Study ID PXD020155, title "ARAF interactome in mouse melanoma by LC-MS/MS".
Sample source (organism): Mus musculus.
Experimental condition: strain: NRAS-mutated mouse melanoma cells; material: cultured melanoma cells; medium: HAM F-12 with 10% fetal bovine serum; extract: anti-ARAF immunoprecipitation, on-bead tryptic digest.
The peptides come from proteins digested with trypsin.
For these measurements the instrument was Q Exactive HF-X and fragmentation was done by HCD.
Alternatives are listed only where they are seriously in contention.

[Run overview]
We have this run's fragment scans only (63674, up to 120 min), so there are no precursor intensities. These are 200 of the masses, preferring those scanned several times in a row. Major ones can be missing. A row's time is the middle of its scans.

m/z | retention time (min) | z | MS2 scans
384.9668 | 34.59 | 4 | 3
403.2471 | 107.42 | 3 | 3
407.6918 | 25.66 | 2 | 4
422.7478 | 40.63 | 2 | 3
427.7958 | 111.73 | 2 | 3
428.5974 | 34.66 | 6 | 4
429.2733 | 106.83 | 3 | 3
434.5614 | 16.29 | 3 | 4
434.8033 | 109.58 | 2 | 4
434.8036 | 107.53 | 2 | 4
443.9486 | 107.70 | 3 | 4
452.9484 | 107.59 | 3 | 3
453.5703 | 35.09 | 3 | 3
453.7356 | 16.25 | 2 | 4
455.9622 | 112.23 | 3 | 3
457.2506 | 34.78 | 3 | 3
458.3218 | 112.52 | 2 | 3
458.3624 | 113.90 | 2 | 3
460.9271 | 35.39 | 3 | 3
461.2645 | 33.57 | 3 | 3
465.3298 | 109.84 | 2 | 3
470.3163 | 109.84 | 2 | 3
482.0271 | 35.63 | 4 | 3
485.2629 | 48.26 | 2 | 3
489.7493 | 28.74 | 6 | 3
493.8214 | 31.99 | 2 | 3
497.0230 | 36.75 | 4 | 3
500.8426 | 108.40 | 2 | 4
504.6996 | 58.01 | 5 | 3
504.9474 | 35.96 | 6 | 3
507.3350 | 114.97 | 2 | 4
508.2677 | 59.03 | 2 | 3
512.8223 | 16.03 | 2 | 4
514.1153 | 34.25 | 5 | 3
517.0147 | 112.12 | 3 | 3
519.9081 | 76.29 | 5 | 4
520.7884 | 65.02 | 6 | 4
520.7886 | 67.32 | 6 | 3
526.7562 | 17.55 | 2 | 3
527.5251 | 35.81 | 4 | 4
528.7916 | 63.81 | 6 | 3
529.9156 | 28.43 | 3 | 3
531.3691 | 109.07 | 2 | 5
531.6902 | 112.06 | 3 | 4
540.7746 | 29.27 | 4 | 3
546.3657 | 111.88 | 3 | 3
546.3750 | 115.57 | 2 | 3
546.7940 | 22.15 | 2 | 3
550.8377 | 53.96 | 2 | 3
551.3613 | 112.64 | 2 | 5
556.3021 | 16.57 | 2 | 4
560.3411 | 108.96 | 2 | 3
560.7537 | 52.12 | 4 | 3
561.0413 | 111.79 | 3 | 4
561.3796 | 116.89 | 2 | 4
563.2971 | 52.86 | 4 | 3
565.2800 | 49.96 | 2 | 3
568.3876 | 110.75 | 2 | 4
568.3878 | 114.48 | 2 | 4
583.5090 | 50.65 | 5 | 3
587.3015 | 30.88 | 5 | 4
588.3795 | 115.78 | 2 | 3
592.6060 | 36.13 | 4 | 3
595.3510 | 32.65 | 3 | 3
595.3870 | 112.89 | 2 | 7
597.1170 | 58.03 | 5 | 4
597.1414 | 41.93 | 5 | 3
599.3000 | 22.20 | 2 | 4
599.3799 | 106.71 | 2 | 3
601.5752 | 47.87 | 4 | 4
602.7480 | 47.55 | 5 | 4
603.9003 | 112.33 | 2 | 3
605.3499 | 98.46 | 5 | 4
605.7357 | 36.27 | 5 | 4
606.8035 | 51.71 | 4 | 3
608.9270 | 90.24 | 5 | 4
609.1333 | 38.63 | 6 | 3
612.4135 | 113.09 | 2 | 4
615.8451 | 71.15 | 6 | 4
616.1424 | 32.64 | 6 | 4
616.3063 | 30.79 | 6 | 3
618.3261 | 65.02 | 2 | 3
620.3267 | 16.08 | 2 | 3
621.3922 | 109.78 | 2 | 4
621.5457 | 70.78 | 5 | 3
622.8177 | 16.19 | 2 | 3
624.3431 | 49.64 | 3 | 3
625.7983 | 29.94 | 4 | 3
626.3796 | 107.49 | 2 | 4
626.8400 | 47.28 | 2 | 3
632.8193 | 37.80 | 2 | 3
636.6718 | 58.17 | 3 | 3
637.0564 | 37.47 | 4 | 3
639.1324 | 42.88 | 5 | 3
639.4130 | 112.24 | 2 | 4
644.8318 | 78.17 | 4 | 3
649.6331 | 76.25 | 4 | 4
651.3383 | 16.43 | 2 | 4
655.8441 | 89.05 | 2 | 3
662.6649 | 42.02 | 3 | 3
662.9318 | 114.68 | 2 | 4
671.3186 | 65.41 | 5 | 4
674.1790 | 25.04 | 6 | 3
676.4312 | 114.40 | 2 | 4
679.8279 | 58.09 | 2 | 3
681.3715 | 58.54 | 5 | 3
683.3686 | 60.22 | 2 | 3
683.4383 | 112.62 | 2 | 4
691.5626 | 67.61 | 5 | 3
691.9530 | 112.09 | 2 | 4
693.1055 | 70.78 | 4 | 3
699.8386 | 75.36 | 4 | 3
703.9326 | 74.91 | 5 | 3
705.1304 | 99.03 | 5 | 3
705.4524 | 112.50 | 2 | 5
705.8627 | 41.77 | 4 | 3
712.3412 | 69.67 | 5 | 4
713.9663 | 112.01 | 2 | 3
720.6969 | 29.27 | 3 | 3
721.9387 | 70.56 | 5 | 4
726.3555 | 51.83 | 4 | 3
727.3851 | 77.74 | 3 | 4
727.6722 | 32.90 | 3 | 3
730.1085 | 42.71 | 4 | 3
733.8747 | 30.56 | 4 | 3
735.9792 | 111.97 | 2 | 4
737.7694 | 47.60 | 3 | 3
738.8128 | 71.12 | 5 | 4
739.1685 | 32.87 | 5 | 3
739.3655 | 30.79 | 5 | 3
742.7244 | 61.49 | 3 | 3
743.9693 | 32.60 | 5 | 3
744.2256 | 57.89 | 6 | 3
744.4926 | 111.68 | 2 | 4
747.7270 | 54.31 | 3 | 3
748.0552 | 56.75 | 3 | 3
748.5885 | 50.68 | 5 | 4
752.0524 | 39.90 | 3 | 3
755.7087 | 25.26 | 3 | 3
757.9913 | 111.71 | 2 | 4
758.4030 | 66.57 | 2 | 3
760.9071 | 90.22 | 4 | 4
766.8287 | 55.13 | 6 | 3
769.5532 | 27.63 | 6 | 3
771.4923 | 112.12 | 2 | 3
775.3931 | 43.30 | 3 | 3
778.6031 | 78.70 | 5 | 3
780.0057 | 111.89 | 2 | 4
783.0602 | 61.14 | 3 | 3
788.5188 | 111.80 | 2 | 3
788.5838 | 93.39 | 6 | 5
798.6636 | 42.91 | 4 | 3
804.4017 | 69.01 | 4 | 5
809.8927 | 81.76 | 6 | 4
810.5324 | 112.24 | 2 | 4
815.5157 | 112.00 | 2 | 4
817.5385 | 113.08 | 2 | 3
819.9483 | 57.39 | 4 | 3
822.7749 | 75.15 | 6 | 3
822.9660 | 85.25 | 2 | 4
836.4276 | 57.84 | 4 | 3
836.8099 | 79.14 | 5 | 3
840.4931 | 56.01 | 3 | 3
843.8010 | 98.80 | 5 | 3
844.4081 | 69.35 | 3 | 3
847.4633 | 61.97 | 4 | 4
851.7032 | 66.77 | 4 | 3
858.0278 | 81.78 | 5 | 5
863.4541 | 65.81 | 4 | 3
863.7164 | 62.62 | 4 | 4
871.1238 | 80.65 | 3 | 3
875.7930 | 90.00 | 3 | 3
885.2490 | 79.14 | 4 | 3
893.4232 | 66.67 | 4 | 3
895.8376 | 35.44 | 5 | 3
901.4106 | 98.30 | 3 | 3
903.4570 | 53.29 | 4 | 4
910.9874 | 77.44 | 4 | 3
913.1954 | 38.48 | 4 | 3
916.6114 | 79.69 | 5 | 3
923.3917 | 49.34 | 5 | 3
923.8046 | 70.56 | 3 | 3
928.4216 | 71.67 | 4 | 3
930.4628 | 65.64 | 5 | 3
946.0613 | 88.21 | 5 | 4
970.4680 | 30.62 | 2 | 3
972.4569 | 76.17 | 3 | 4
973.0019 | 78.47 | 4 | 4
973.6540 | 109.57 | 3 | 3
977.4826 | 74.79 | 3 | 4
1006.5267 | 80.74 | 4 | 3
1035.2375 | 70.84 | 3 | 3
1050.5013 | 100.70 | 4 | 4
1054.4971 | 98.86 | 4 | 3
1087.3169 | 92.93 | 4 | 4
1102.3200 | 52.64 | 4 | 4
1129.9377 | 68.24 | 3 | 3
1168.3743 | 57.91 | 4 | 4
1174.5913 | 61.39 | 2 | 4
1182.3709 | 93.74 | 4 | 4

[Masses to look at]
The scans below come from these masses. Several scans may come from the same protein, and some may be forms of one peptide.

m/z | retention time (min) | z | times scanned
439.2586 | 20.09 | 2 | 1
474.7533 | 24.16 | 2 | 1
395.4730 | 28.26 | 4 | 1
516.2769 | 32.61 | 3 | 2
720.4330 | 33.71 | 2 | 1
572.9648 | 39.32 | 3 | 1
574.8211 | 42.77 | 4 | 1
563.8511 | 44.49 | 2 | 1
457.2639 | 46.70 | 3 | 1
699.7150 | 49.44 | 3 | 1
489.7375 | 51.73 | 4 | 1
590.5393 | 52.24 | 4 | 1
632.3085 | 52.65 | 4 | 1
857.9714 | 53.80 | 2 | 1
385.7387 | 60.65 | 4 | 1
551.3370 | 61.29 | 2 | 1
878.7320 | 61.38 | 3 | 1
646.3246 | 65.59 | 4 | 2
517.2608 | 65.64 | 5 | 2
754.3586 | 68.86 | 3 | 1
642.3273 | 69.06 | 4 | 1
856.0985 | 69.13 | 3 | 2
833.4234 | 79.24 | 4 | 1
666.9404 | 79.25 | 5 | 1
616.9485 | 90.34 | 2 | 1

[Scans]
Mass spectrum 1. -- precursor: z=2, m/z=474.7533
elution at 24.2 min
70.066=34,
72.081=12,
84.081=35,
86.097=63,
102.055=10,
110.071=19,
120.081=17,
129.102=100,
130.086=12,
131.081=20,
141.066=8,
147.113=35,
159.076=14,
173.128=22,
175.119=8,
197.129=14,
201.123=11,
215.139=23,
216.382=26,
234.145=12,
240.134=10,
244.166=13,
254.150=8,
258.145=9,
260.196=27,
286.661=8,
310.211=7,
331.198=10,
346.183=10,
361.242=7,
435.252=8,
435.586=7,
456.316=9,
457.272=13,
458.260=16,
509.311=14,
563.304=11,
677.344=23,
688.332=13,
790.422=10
Candidates:
  ASLNSTVEK	0.99
Annotation:
72.081: immonium V
84.081: immonium K-NH3
86.097: immonium L/I
102.055: immonium E
129.102: y1-H2O+
130.086: y1-NH3+
131.081: a2+
141.066: b2-H2O+
147.113: y1+
159.076: b2+
244.166: a3+
254.150: b3-H2O+
258.145: y2-H2O+
458.260: y4-H2O+
563.304: y5+
677.344: y6+
790.422: y7+

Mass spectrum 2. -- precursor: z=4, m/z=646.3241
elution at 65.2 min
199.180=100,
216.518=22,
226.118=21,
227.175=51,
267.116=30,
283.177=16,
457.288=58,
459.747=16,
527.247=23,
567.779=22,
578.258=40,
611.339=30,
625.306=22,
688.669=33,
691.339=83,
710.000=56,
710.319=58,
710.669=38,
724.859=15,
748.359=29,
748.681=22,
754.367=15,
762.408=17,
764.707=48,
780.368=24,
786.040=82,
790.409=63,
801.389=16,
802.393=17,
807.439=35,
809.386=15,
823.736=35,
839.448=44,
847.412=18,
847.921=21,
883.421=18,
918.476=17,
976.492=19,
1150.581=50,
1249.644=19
Candidates:
  ILIDIREYWMDSEGEM[+15.9949]KPGRK	0.90
Annotation:
199.180: a2+
227.175: b2+
283.177: KPG internal
457.288: y4+
459.747: y8++
567.779: y10++
625.306: y11++
710.000: y17+++
724.859: b11++
748.359: y18+++
786.040: y19+++
823.736: y20+++
918.476: y8+

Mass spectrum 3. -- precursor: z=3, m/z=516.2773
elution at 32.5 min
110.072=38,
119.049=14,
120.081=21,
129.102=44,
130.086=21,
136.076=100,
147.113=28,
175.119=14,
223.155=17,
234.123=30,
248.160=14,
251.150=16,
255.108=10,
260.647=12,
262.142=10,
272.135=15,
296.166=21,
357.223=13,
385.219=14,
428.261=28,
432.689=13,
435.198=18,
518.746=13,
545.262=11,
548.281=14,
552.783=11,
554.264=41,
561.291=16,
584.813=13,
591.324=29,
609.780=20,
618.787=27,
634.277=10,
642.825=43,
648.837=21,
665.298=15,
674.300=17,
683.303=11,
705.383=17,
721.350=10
Candidates:
  HLYLRGGAGVGSMTK	0.90
Annotation:
110.072: immonium H
129.102: y1-H2O+
130.086: y1-NH3+
136.076: immonium Y
147.113: y1+
223.155: a2+
248.160: y2+
251.150: b2+
584.813: b12++
648.837: y13++
705.383: y14++

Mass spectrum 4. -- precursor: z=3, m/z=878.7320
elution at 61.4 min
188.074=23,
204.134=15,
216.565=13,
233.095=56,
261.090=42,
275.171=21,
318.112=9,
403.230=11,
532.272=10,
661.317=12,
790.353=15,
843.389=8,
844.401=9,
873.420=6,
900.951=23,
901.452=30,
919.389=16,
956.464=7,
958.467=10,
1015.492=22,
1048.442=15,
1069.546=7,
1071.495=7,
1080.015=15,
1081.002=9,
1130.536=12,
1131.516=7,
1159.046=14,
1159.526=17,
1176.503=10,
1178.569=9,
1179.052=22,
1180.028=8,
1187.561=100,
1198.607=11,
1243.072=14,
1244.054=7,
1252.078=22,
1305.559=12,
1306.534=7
Candidates:
  MEGGTENDLRILEQEEEEEQAGK	0.99
Annotation:
204.134: y2+
233.095: a2+
261.090: b2+
275.171: y3+
318.112: b3+
403.230: y4+
532.272: y5+
661.317: y6+
790.353: y7+
844.401: y14++
900.951: y15++
901.452: y15++ iso1
919.389: y8+
958.467: y16++
1015.492: y17++
1048.442: y9+
1071.495: y18-NH3++
1080.015: y18++
1130.536: y19++
1159.046: y20++
1176.503: y10+
1179.052: y21-NH3++
1187.561: y21++
1243.072: y22-H2O++
1252.078: y22++
1305.559: y11+

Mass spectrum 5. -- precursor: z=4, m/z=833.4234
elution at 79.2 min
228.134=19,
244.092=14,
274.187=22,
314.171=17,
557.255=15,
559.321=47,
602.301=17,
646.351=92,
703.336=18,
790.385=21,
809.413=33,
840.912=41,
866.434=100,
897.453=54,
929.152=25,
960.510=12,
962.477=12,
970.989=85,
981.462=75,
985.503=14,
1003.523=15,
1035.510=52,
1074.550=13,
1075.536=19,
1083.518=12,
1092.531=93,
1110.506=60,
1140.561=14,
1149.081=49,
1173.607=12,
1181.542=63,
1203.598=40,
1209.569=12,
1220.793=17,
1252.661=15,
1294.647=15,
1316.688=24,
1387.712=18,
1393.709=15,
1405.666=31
Candidates:
  VGSSSQPTLETFQDLLHTHPDAFYLARTAK	0.60
Annotation:
929.152: y24+++
962.477: b18-H2O++
1252.661: y11+

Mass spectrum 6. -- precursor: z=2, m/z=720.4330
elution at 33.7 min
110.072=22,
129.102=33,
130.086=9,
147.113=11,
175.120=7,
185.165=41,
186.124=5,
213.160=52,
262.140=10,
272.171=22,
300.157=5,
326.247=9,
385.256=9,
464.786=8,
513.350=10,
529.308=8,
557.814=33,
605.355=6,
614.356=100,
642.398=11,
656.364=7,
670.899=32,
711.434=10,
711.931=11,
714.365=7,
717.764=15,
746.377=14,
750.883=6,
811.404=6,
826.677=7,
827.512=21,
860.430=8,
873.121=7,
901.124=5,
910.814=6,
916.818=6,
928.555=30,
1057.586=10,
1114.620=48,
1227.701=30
Candidates:
  VLLGETGKEKLPR	0.99
Annotation:
175.120: y1+
185.165: a2+
186.124: GK internal
213.160: b2+
272.171: y2+
300.157: LGE internal
326.247: b3+
385.256: y3+
464.786: y8++
513.350: y4+
529.308: y9++
557.814: y10++
605.355: y11-H2O++
614.356: y11++
642.398: y5+
670.899: y12++
711.434: precursor-H2O++
711.931: precursor-NH3++
827.512: y7+
928.555: y8+
1057.586: y9+
1114.620: y10+
1227.701: y11+

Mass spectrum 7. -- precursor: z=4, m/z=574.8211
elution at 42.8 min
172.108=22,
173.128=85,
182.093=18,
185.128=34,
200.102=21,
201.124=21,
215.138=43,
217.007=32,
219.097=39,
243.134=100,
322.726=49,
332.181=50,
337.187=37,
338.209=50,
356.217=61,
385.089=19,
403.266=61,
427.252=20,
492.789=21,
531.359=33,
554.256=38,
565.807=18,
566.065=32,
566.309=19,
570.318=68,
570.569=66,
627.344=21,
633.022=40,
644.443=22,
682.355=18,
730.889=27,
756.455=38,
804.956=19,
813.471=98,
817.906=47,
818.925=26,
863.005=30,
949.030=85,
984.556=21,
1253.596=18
Candidates:
  QATVGDVNTDRPGLLDLKGKAK	0.90
Annotation:
172.108: a2+
182.093: b2-H2O+
200.102: b2+
201.124: y2-NH3+
322.726: y6++
403.266: y4+
531.359: y5+
554.256: b6-H2O+
570.318: precursor-H2O++++
570.569: precursor-NH3++++
633.022: y18+++
644.443: y6+
756.455: y14++
804.956: y15-NH3++
813.471: y15++
817.906: b16-H2O++
863.005: y16++
949.030: y18++

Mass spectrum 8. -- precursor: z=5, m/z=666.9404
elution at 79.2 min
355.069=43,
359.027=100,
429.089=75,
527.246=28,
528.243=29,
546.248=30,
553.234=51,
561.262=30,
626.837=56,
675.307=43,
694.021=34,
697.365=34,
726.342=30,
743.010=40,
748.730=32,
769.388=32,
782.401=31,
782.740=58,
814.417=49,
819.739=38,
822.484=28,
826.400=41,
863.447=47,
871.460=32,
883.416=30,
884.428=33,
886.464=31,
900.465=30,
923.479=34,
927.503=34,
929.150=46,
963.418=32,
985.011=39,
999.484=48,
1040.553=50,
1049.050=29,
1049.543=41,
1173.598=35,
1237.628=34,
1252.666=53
Candidates:
  VGSSSQPTLETFQDLLHTHPDAFYLARTAK	0.90
Annotation:
528.243: b6-H2O+
546.248: b6+
626.837: y11++
726.342: b8-H2O+
748.730: y19+++
782.401: y20+++
782.740: y20+++ iso1
814.417: y14++
822.484: y7+
927.503: y16++
929.150: y24+++
985.011: y17++
1040.553: y18-NH3++
1049.050: y18++
1049.543: y18++ iso1
1237.628: y21++
1252.666: y11+

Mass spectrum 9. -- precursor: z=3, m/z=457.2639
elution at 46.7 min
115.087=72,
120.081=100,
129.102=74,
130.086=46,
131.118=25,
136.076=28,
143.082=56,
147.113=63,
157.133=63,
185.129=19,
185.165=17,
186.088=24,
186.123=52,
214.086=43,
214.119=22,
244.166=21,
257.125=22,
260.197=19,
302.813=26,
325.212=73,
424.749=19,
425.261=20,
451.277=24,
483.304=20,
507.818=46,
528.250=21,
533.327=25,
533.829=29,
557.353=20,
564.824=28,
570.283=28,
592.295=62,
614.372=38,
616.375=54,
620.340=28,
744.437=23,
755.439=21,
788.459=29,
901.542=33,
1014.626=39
Candidates:
  LQAALEQALERK	0.90
Annotation:
129.102: y1-H2O+
130.086: y1-NH3+
147.113: y1+
564.824: y10++
616.375: y5+
620.340: y11-NH3++
744.437: y6+

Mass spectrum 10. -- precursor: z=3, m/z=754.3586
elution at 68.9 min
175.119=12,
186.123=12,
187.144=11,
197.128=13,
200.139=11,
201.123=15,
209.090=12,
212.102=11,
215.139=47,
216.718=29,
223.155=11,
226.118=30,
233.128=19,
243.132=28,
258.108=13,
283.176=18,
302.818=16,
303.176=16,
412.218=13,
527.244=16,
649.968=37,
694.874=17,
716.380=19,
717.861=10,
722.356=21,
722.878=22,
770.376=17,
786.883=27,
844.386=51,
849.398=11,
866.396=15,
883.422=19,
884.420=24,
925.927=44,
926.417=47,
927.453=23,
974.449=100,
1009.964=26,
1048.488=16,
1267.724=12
Candidates:
  ELAPYDENWFYTRAASTAR	0.90
Annotation:
175.119: y1+
215.139: a2+
243.132: b2+
649.968: y16+++
722.356: y12++
786.883: y13++
844.386: y14++
925.927: y15++
974.449: y16++
1009.964: y17++

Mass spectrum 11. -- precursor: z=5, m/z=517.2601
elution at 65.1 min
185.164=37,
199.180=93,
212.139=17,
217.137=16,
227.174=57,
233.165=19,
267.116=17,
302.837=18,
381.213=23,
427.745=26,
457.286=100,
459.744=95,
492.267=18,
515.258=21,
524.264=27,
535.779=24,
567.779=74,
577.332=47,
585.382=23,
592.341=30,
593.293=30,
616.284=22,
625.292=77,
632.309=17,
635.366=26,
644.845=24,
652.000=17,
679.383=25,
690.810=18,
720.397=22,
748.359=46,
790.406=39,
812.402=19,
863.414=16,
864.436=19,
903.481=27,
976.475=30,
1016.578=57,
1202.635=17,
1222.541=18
Same neutral mass as scan 2, in a different charge state and at about the same time. Shared peaks include scan 2's b2+, y4+, y8++, y10++ and y11++.
Candidates:
  ILIDIREYWMDSEGEM[+15.9949]KPGRK	0.99
Annotation:
199.180: a2+
227.174: b2+
427.745: y8-CH4SO++
457.286: y4+
459.744: y8++
492.267: y9-CH4SO++
515.258: y9-H2O++
524.264: y9++
535.779: y10-CH4SO++
567.779: y10++
585.382: y5+
593.293: y11-CH4SO++
616.284: y11-H2O++
625.292: y11++
690.810: y12++
1016.578: b8+

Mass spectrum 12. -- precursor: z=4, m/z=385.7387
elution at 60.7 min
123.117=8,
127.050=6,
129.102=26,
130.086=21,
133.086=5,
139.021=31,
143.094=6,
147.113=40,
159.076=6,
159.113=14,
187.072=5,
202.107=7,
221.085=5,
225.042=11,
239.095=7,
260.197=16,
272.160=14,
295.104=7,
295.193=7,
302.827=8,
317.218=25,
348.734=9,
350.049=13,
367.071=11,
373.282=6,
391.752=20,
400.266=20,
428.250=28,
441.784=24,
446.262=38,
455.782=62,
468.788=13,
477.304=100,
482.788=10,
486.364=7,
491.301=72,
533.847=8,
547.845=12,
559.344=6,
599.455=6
Candidates:
  SVARRVLQALEGLK	0.99
Annotation:
129.102: y1-H2O+
130.086: y1-NH3+
147.113: y1+
159.076: EG-CO internal
159.113: y3++
187.072: EG internal
260.197: y2+
317.218: y3+
391.752: b7++
428.250: y4-H2O+
446.262: y4+
455.782: b8++
482.788: b9-NH3++
491.301: b9++
547.845: b10++
559.344: y5+

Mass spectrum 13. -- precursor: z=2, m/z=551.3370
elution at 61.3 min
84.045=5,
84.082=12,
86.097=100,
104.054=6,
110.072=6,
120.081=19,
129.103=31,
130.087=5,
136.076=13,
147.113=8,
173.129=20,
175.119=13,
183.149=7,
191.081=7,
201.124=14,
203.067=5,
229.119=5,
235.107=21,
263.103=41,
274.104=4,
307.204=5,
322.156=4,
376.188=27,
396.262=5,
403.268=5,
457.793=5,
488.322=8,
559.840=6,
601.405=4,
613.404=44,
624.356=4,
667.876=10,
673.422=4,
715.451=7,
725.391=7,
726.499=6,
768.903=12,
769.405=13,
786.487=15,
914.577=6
Candidates:
  DFLIPIGKAK	0.99
Annotation:
84.082: immonium K-NH3
86.097: immonium L/I
120.081: immonium F
129.103: y1-H2O+
130.087: y1-NH3+
147.113: y1+
201.124: y2-NH3+
235.107: a2+
263.103: b2+
307.204: y6++
376.188: b3+
396.262: PIGK internal
403.268: y4+
613.404: y6+
Probable second peptide in the scan: ISDSEGFKANLSLLR, charge 3, m/z 550.63; its peaks: y1+ 175.119, y4+ 488.322, y5+ 601.405, y6+ 715.451, y7+ 786.487, y8+ 914.577

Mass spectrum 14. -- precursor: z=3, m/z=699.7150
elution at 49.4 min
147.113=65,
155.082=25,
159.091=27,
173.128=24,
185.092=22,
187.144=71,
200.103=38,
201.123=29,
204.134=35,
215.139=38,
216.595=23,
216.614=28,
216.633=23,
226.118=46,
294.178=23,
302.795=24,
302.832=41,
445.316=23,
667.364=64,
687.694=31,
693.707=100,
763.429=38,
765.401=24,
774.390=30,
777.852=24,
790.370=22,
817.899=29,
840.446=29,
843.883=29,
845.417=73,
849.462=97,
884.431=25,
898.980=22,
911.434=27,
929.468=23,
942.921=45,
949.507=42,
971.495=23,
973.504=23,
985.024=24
Relative to scan 7, the neutral mass is about 199.13 Da lighter. The peaks in common include scan 7's b2+. Shifted by that mass, divided by the ion's charge: that scan's y4+ to 204.134 (y2+ here), y6+ to 445.316 (y4+ here), y16++ to 763.429 (y14++ here), y18++ to 849.462 (y16++ here).
Candidates:
  QATVGDVNTDRPGLLDLKGK	0.90
Annotation:
147.113: y1+
200.103: b2+
204.134: y2+
445.316: y4+
693.707: precursor-H2O+++
763.429: y14++
817.899: b16-H2O++
840.446: y16-H2O++
849.462: y16++
898.980: y17++
949.507: y18++
985.024: y19++

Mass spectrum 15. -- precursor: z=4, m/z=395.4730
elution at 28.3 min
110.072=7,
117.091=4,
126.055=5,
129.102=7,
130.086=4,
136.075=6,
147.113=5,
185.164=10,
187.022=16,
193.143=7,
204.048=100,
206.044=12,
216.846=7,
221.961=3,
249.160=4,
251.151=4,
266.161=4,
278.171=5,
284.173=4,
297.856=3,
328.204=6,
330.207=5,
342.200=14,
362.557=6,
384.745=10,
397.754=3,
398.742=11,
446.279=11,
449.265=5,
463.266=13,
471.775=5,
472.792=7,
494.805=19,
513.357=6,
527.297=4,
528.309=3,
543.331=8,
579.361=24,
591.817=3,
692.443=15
Candidates:
  REIRQLEQELHK	0.99
Annotation:
110.072: immonium H
129.102: y1-H2O+
130.086: y1-NH3+
147.113: y1+
266.161: b6+++
278.171: b4++
284.173: y2+
342.200: b5++
398.742: b6++
463.266: b7++
527.297: b8++
591.817: b9++

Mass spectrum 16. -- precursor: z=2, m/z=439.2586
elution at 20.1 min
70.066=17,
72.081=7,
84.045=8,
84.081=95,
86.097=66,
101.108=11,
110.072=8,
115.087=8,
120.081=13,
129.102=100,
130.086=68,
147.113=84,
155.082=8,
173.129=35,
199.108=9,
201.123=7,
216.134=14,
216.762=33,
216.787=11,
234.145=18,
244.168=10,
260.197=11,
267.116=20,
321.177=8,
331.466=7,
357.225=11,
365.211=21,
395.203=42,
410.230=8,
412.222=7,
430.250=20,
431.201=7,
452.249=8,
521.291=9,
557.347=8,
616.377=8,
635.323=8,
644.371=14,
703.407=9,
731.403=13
Candidates:
  SLRISSSK	0.98
Annotation:
84.081: immonium K-NH3
86.097: immonium L/I
101.108: immonium K
129.102: y1-H2O+
130.086: y1-NH3+
147.113: y1+
173.129: a2+
201.123: b2+
216.134: y2-H2O+
234.145: y2+
321.177: y3+
357.225: b3+
430.250: precursor-H2O++
521.291: y5+
557.347: b5+
616.377: a6+
644.371: b6+
703.407: a7+
731.403: b7+

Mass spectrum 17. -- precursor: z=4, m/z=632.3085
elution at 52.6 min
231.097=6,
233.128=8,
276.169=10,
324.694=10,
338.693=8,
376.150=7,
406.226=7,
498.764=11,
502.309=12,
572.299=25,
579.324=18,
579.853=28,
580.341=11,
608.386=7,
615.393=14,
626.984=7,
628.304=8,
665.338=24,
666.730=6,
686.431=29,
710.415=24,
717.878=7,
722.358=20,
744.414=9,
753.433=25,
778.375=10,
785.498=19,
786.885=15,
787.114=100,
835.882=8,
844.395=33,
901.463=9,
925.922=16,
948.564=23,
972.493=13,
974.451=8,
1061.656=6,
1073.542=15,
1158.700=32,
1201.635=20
Compared with scan 10, the neutral mass is about 265.15 Da heavier. The peaks in common include scan 10's y12++, y13++, y14++, y15++ and y16++.
Candidates:
  HKELAPYDENWFYTRAASTAR	0.90
Annotation:
338.693: b6++
376.150: PYD internal
498.764: y9++
572.299: y10++
579.324: b5+
665.338: y11++
722.358: y12++
786.885: y13++
835.882: y14-NH3++
844.395: y14++
925.922: y15++
974.451: y16++

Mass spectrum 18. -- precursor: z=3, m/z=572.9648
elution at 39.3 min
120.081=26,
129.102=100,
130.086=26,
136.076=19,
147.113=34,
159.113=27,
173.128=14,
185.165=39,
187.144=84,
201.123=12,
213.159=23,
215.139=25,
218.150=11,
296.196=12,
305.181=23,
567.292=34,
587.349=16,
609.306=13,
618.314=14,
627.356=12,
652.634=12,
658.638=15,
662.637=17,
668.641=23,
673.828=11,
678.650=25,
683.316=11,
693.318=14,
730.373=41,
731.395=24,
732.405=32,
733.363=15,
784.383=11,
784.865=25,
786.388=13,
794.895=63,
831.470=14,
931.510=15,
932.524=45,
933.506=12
Candidates:
  KELETLRTYYDSAK	0.99
Annotation:
129.102: y1-H2O+
130.086: y1-NH3+
136.076: immonium Y
147.113: y1+
201.123: y2-NH3+
218.150: y2+
305.181: y3+
567.292: precursor-NH3+++
609.306: y10++
673.828: y11++
730.373: y12++
786.388: y13-NH3++
794.895: y13++

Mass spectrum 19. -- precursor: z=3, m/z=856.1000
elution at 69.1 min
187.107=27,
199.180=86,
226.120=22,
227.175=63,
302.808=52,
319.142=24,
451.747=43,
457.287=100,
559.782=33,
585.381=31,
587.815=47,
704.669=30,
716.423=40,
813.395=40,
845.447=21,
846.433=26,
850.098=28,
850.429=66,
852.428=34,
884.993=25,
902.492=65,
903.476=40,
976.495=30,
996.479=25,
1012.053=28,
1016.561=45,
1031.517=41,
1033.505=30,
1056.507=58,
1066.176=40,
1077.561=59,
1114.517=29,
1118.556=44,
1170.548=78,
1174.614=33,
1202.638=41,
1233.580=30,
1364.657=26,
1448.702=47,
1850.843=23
Compared with scan 11, this peptide measures about 15.99 Da lighter. Shared peaks include scan 11's b2+, b8+, y4+ and y5+. Shifted by that mass, divided by the ion's charge: scan 11's y8++ to 451.747, y10++ to 559.782.
Candidates:
  ILIDIREYWMDSEGEMKPGRK	0.99
Annotation:
199.180: a2+
227.175: b2+
451.747: y8++
457.287: y4+
559.782: y10++
585.381: y5+
716.423: y6+
845.447: y7+
850.098: precursor-H2O+++
850.429: precursor-NH3+++
902.492: y8+
1016.561: b8+
1031.517: y9+
1056.507: y17++
1118.556: y10+
1170.548: y19++
1202.638: b9+
1233.580: y11+
1448.702: b11+
1850.843: b15+

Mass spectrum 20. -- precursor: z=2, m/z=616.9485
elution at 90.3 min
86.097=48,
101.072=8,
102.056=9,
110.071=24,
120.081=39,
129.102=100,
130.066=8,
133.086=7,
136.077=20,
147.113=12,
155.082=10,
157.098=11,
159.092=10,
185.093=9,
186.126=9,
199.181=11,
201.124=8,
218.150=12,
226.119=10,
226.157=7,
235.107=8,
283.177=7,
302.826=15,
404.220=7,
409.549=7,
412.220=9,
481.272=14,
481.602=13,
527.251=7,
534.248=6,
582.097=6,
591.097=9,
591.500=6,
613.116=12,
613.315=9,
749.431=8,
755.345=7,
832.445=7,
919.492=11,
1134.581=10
Candidates: not identified

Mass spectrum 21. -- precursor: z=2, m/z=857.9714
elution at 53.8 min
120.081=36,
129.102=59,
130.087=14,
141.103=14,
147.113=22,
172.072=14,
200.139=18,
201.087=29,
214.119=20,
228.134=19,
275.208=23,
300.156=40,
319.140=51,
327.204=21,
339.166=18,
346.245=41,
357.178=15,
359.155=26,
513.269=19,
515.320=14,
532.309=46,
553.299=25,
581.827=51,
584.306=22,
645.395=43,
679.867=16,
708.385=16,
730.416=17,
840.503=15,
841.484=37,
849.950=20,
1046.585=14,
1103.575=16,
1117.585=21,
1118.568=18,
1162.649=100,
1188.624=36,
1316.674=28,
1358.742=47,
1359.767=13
Candidates:
  APSTPVPPSPAPTPGLTK	0.90
Annotation:
129.102: y1-H2O+
130.087: y1-NH3+
141.103: a2+
147.113: y1+
228.134: a3+
339.166: b4-H2O+
357.178: b4+
515.320: y5+
553.299: b6+
581.827: y12++
730.416: y15++
1162.649: y12+
Probable second peptide in the scan: EAVVQAEEAAAEITRK, charge 2, m/z 857.95; its peaks: b2+ 201.087, b3+ 300.156, y10+ 1117.585, y11+ 1188.624, y12+ 1316.674

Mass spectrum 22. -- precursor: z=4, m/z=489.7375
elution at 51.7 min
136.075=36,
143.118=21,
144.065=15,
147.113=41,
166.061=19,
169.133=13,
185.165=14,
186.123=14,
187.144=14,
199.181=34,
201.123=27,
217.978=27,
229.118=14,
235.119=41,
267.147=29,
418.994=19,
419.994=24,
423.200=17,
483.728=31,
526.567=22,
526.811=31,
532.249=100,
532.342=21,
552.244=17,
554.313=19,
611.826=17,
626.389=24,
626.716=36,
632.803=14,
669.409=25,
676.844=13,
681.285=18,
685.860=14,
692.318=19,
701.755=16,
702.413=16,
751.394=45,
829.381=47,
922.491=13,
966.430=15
Candidates:
  FFQEEVIPHHTEWEK	0.99
Annotation:
147.113: y1+
267.147: a2+
423.200: b3+
483.728: y7++
532.249: y8++
552.244: b4+
632.803: b10++
681.285: b5+
692.318: y5+
829.381: y6+
966.430: y7+

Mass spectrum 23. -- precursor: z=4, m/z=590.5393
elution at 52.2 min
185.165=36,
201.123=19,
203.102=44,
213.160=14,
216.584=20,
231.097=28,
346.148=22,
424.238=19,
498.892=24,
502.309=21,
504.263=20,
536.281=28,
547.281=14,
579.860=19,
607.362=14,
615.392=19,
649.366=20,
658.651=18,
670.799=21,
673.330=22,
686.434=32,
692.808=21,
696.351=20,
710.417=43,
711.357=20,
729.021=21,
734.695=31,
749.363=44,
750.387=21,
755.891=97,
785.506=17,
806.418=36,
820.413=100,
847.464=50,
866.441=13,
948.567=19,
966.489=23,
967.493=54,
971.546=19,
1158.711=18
Candidates:
  ADIQTERAY[+79.9663]QKQPTIFQNK	0.45
Annotation:
424.238: y7++
536.281: y4+
649.366: y5+
692.808: b11++
847.464: y7+
966.489: y15++

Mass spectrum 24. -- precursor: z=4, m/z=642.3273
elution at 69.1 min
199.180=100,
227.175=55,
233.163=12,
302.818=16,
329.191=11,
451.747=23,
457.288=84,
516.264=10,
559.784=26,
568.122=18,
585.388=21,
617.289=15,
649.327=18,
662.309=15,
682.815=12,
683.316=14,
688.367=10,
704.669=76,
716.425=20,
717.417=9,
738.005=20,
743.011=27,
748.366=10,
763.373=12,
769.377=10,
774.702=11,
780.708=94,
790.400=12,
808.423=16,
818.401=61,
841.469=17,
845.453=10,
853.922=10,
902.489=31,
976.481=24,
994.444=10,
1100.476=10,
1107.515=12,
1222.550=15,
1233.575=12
The same neutral mass as scan 19, at another charge and at about the same time. The peaks in common include scan 19's y4+, y5+, y6+, y7+, y8+, y8++, y10++ and y11+.
Candidates:
  ILIDIREYWMDSEGEMKPGRK	0.99
Annotation:
199.180: a2+
227.175: b2+
451.747: y8++
457.288: y4+
516.264: y9++
559.784: y10++
585.388: y5+
617.289: y11++
682.815: y12++
683.316: y12++ iso1
704.669: y17+++
716.425: y6+
743.011: y18+++
780.708: y19+++
818.401: y20+++
845.453: y7+
902.489: y8+
1233.575: y11+

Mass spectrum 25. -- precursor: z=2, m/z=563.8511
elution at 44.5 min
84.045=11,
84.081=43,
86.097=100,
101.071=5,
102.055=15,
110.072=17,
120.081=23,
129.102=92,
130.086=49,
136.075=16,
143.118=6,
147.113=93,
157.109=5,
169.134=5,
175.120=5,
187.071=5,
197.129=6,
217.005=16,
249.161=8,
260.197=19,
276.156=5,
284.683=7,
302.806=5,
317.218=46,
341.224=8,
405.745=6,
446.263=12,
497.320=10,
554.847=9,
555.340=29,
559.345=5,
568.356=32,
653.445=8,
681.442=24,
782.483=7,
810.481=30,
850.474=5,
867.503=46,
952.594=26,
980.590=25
Compared with scan 12, the neutral mass is about 413.24 Da lighter. Recurring here: that scan's y1+, y2+, y3+, y4+ and y5+. Shifted by that mass, divided by the ion's charge: that scan's b9++ to 284.683 (b5++ here), b10++ to 341.224 (b6++ here).
Candidates:
  RVLQALEGLK	0.99
Annotation:
84.045: immonium E-H2O
84.081: immonium K-NH3
86.097: immonium L/I
101.071: immonium Q
102.055: immonium E
129.102: y1-H2O+
130.086: y1-NH3+
147.113: y1+
187.071: EG internal
260.197: y2+
284.683: b5++
317.218: y3+
341.224: b6++
405.745: b7++
446.263: y4+
497.320: b4+
554.847: precursor-H2O++
555.340: precursor-NH3++
559.345: y5+
568.356: b5+
653.445: a6+
681.442: b6+
782.483: a7+
810.481: b7+
850.474: b8-NH3+
867.503: b8+
952.594: a9+
980.590: b9+

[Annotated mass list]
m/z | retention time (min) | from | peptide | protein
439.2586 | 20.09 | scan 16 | SLRISSSK | KRT10 of Homo sapiens (or a close relative), a contaminant
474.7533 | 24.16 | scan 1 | ASLNSTVEK | Uaca
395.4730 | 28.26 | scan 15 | REIRQLEQELHK | Mcrs1
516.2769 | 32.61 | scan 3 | HLYLRGGAGVGSMTK | Rps19
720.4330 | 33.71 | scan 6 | VLLGETGKEKLPR | Rps11
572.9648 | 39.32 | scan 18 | KELETLRTYYDSAK | Uaca
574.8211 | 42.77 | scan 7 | QATVGDVNTDRPGLLDLKGKAK | Dbi
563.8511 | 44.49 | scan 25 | RVLQALEGLK | Rps19
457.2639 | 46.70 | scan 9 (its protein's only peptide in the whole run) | LQAALEQALERK | Dennd2b (rests on one peptide)
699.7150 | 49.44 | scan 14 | QATVGDVNTDRPGLLDLKGK | Dbi
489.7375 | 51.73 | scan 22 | FFQEEVIPHHTEWEK | Acadl
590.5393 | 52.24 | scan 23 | ADIQTERAY[+79.9663]QKQPTIFQNK (only a guess) | Rps11, if the peptide is right
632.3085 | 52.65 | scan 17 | HKELAPYDENWFYTRAASTAR | Rps19
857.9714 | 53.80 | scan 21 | APSTPVPPSPAPTPGLTK | Mcrs1
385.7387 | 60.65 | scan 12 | SVARRVLQALEGLK | Rps19
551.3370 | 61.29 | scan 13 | DFLIPIGKAK | Pdhb
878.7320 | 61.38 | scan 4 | MEGGTENDLRILEQEEEEEQAGK | Srrt
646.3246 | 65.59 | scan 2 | ILIDIREYWMDSEGEM[+15.9949]KPGRK | Sub1
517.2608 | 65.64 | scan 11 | ILIDIREYWMDSEGEM[+15.9949]KPGRK | Sub1
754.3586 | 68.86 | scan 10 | ELAPYDENWFYTRAASTAR | Rps19
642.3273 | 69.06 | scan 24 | ILIDIREYWMDSEGEMKPGRK | Sub1
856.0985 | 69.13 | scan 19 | ILIDIREYWMDSEGEMKPGRK | Sub1
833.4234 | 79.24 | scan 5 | VGSSSQPTLETFQDLLHTHPDAFYLARTAK (uncertain) | Mcrs1, if the peptide is right
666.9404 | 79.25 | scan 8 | VGSSSQPTLETFQDLLHTHPDAFYLARTAK | Mcrs1
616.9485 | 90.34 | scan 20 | not assigned | -

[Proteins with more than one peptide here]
- Scans 1 and 18: 2 peptides of Uveal autoantigen with coiled-coil domains and ankyrin repeats (Uaca, Q8CGB3). These scans cover residues 449-462 and 872-880 of its 1411 residues.
- Scans 3, 10, 12, 17 and 25: 5 peptides of Small ribosomal subunit protein eS19 (Rps19, Q9CZX8). These scans cover residues 42-77 and 98-111 of its 145 residues.
- Scans 7 and 14: 2 peptides of Acyl-CoA-binding protein (Dbi, P31786). These scans cover residues 34-55 of its 87 residues.
- Scans 8, 15 and 21: 3 peptides of Microspherule protein 1 (Mcrs1, Q99L90). These scans cover residues 100-117, 220-249 and 314-325 of its 462 residues. Scan 5 may belong here too.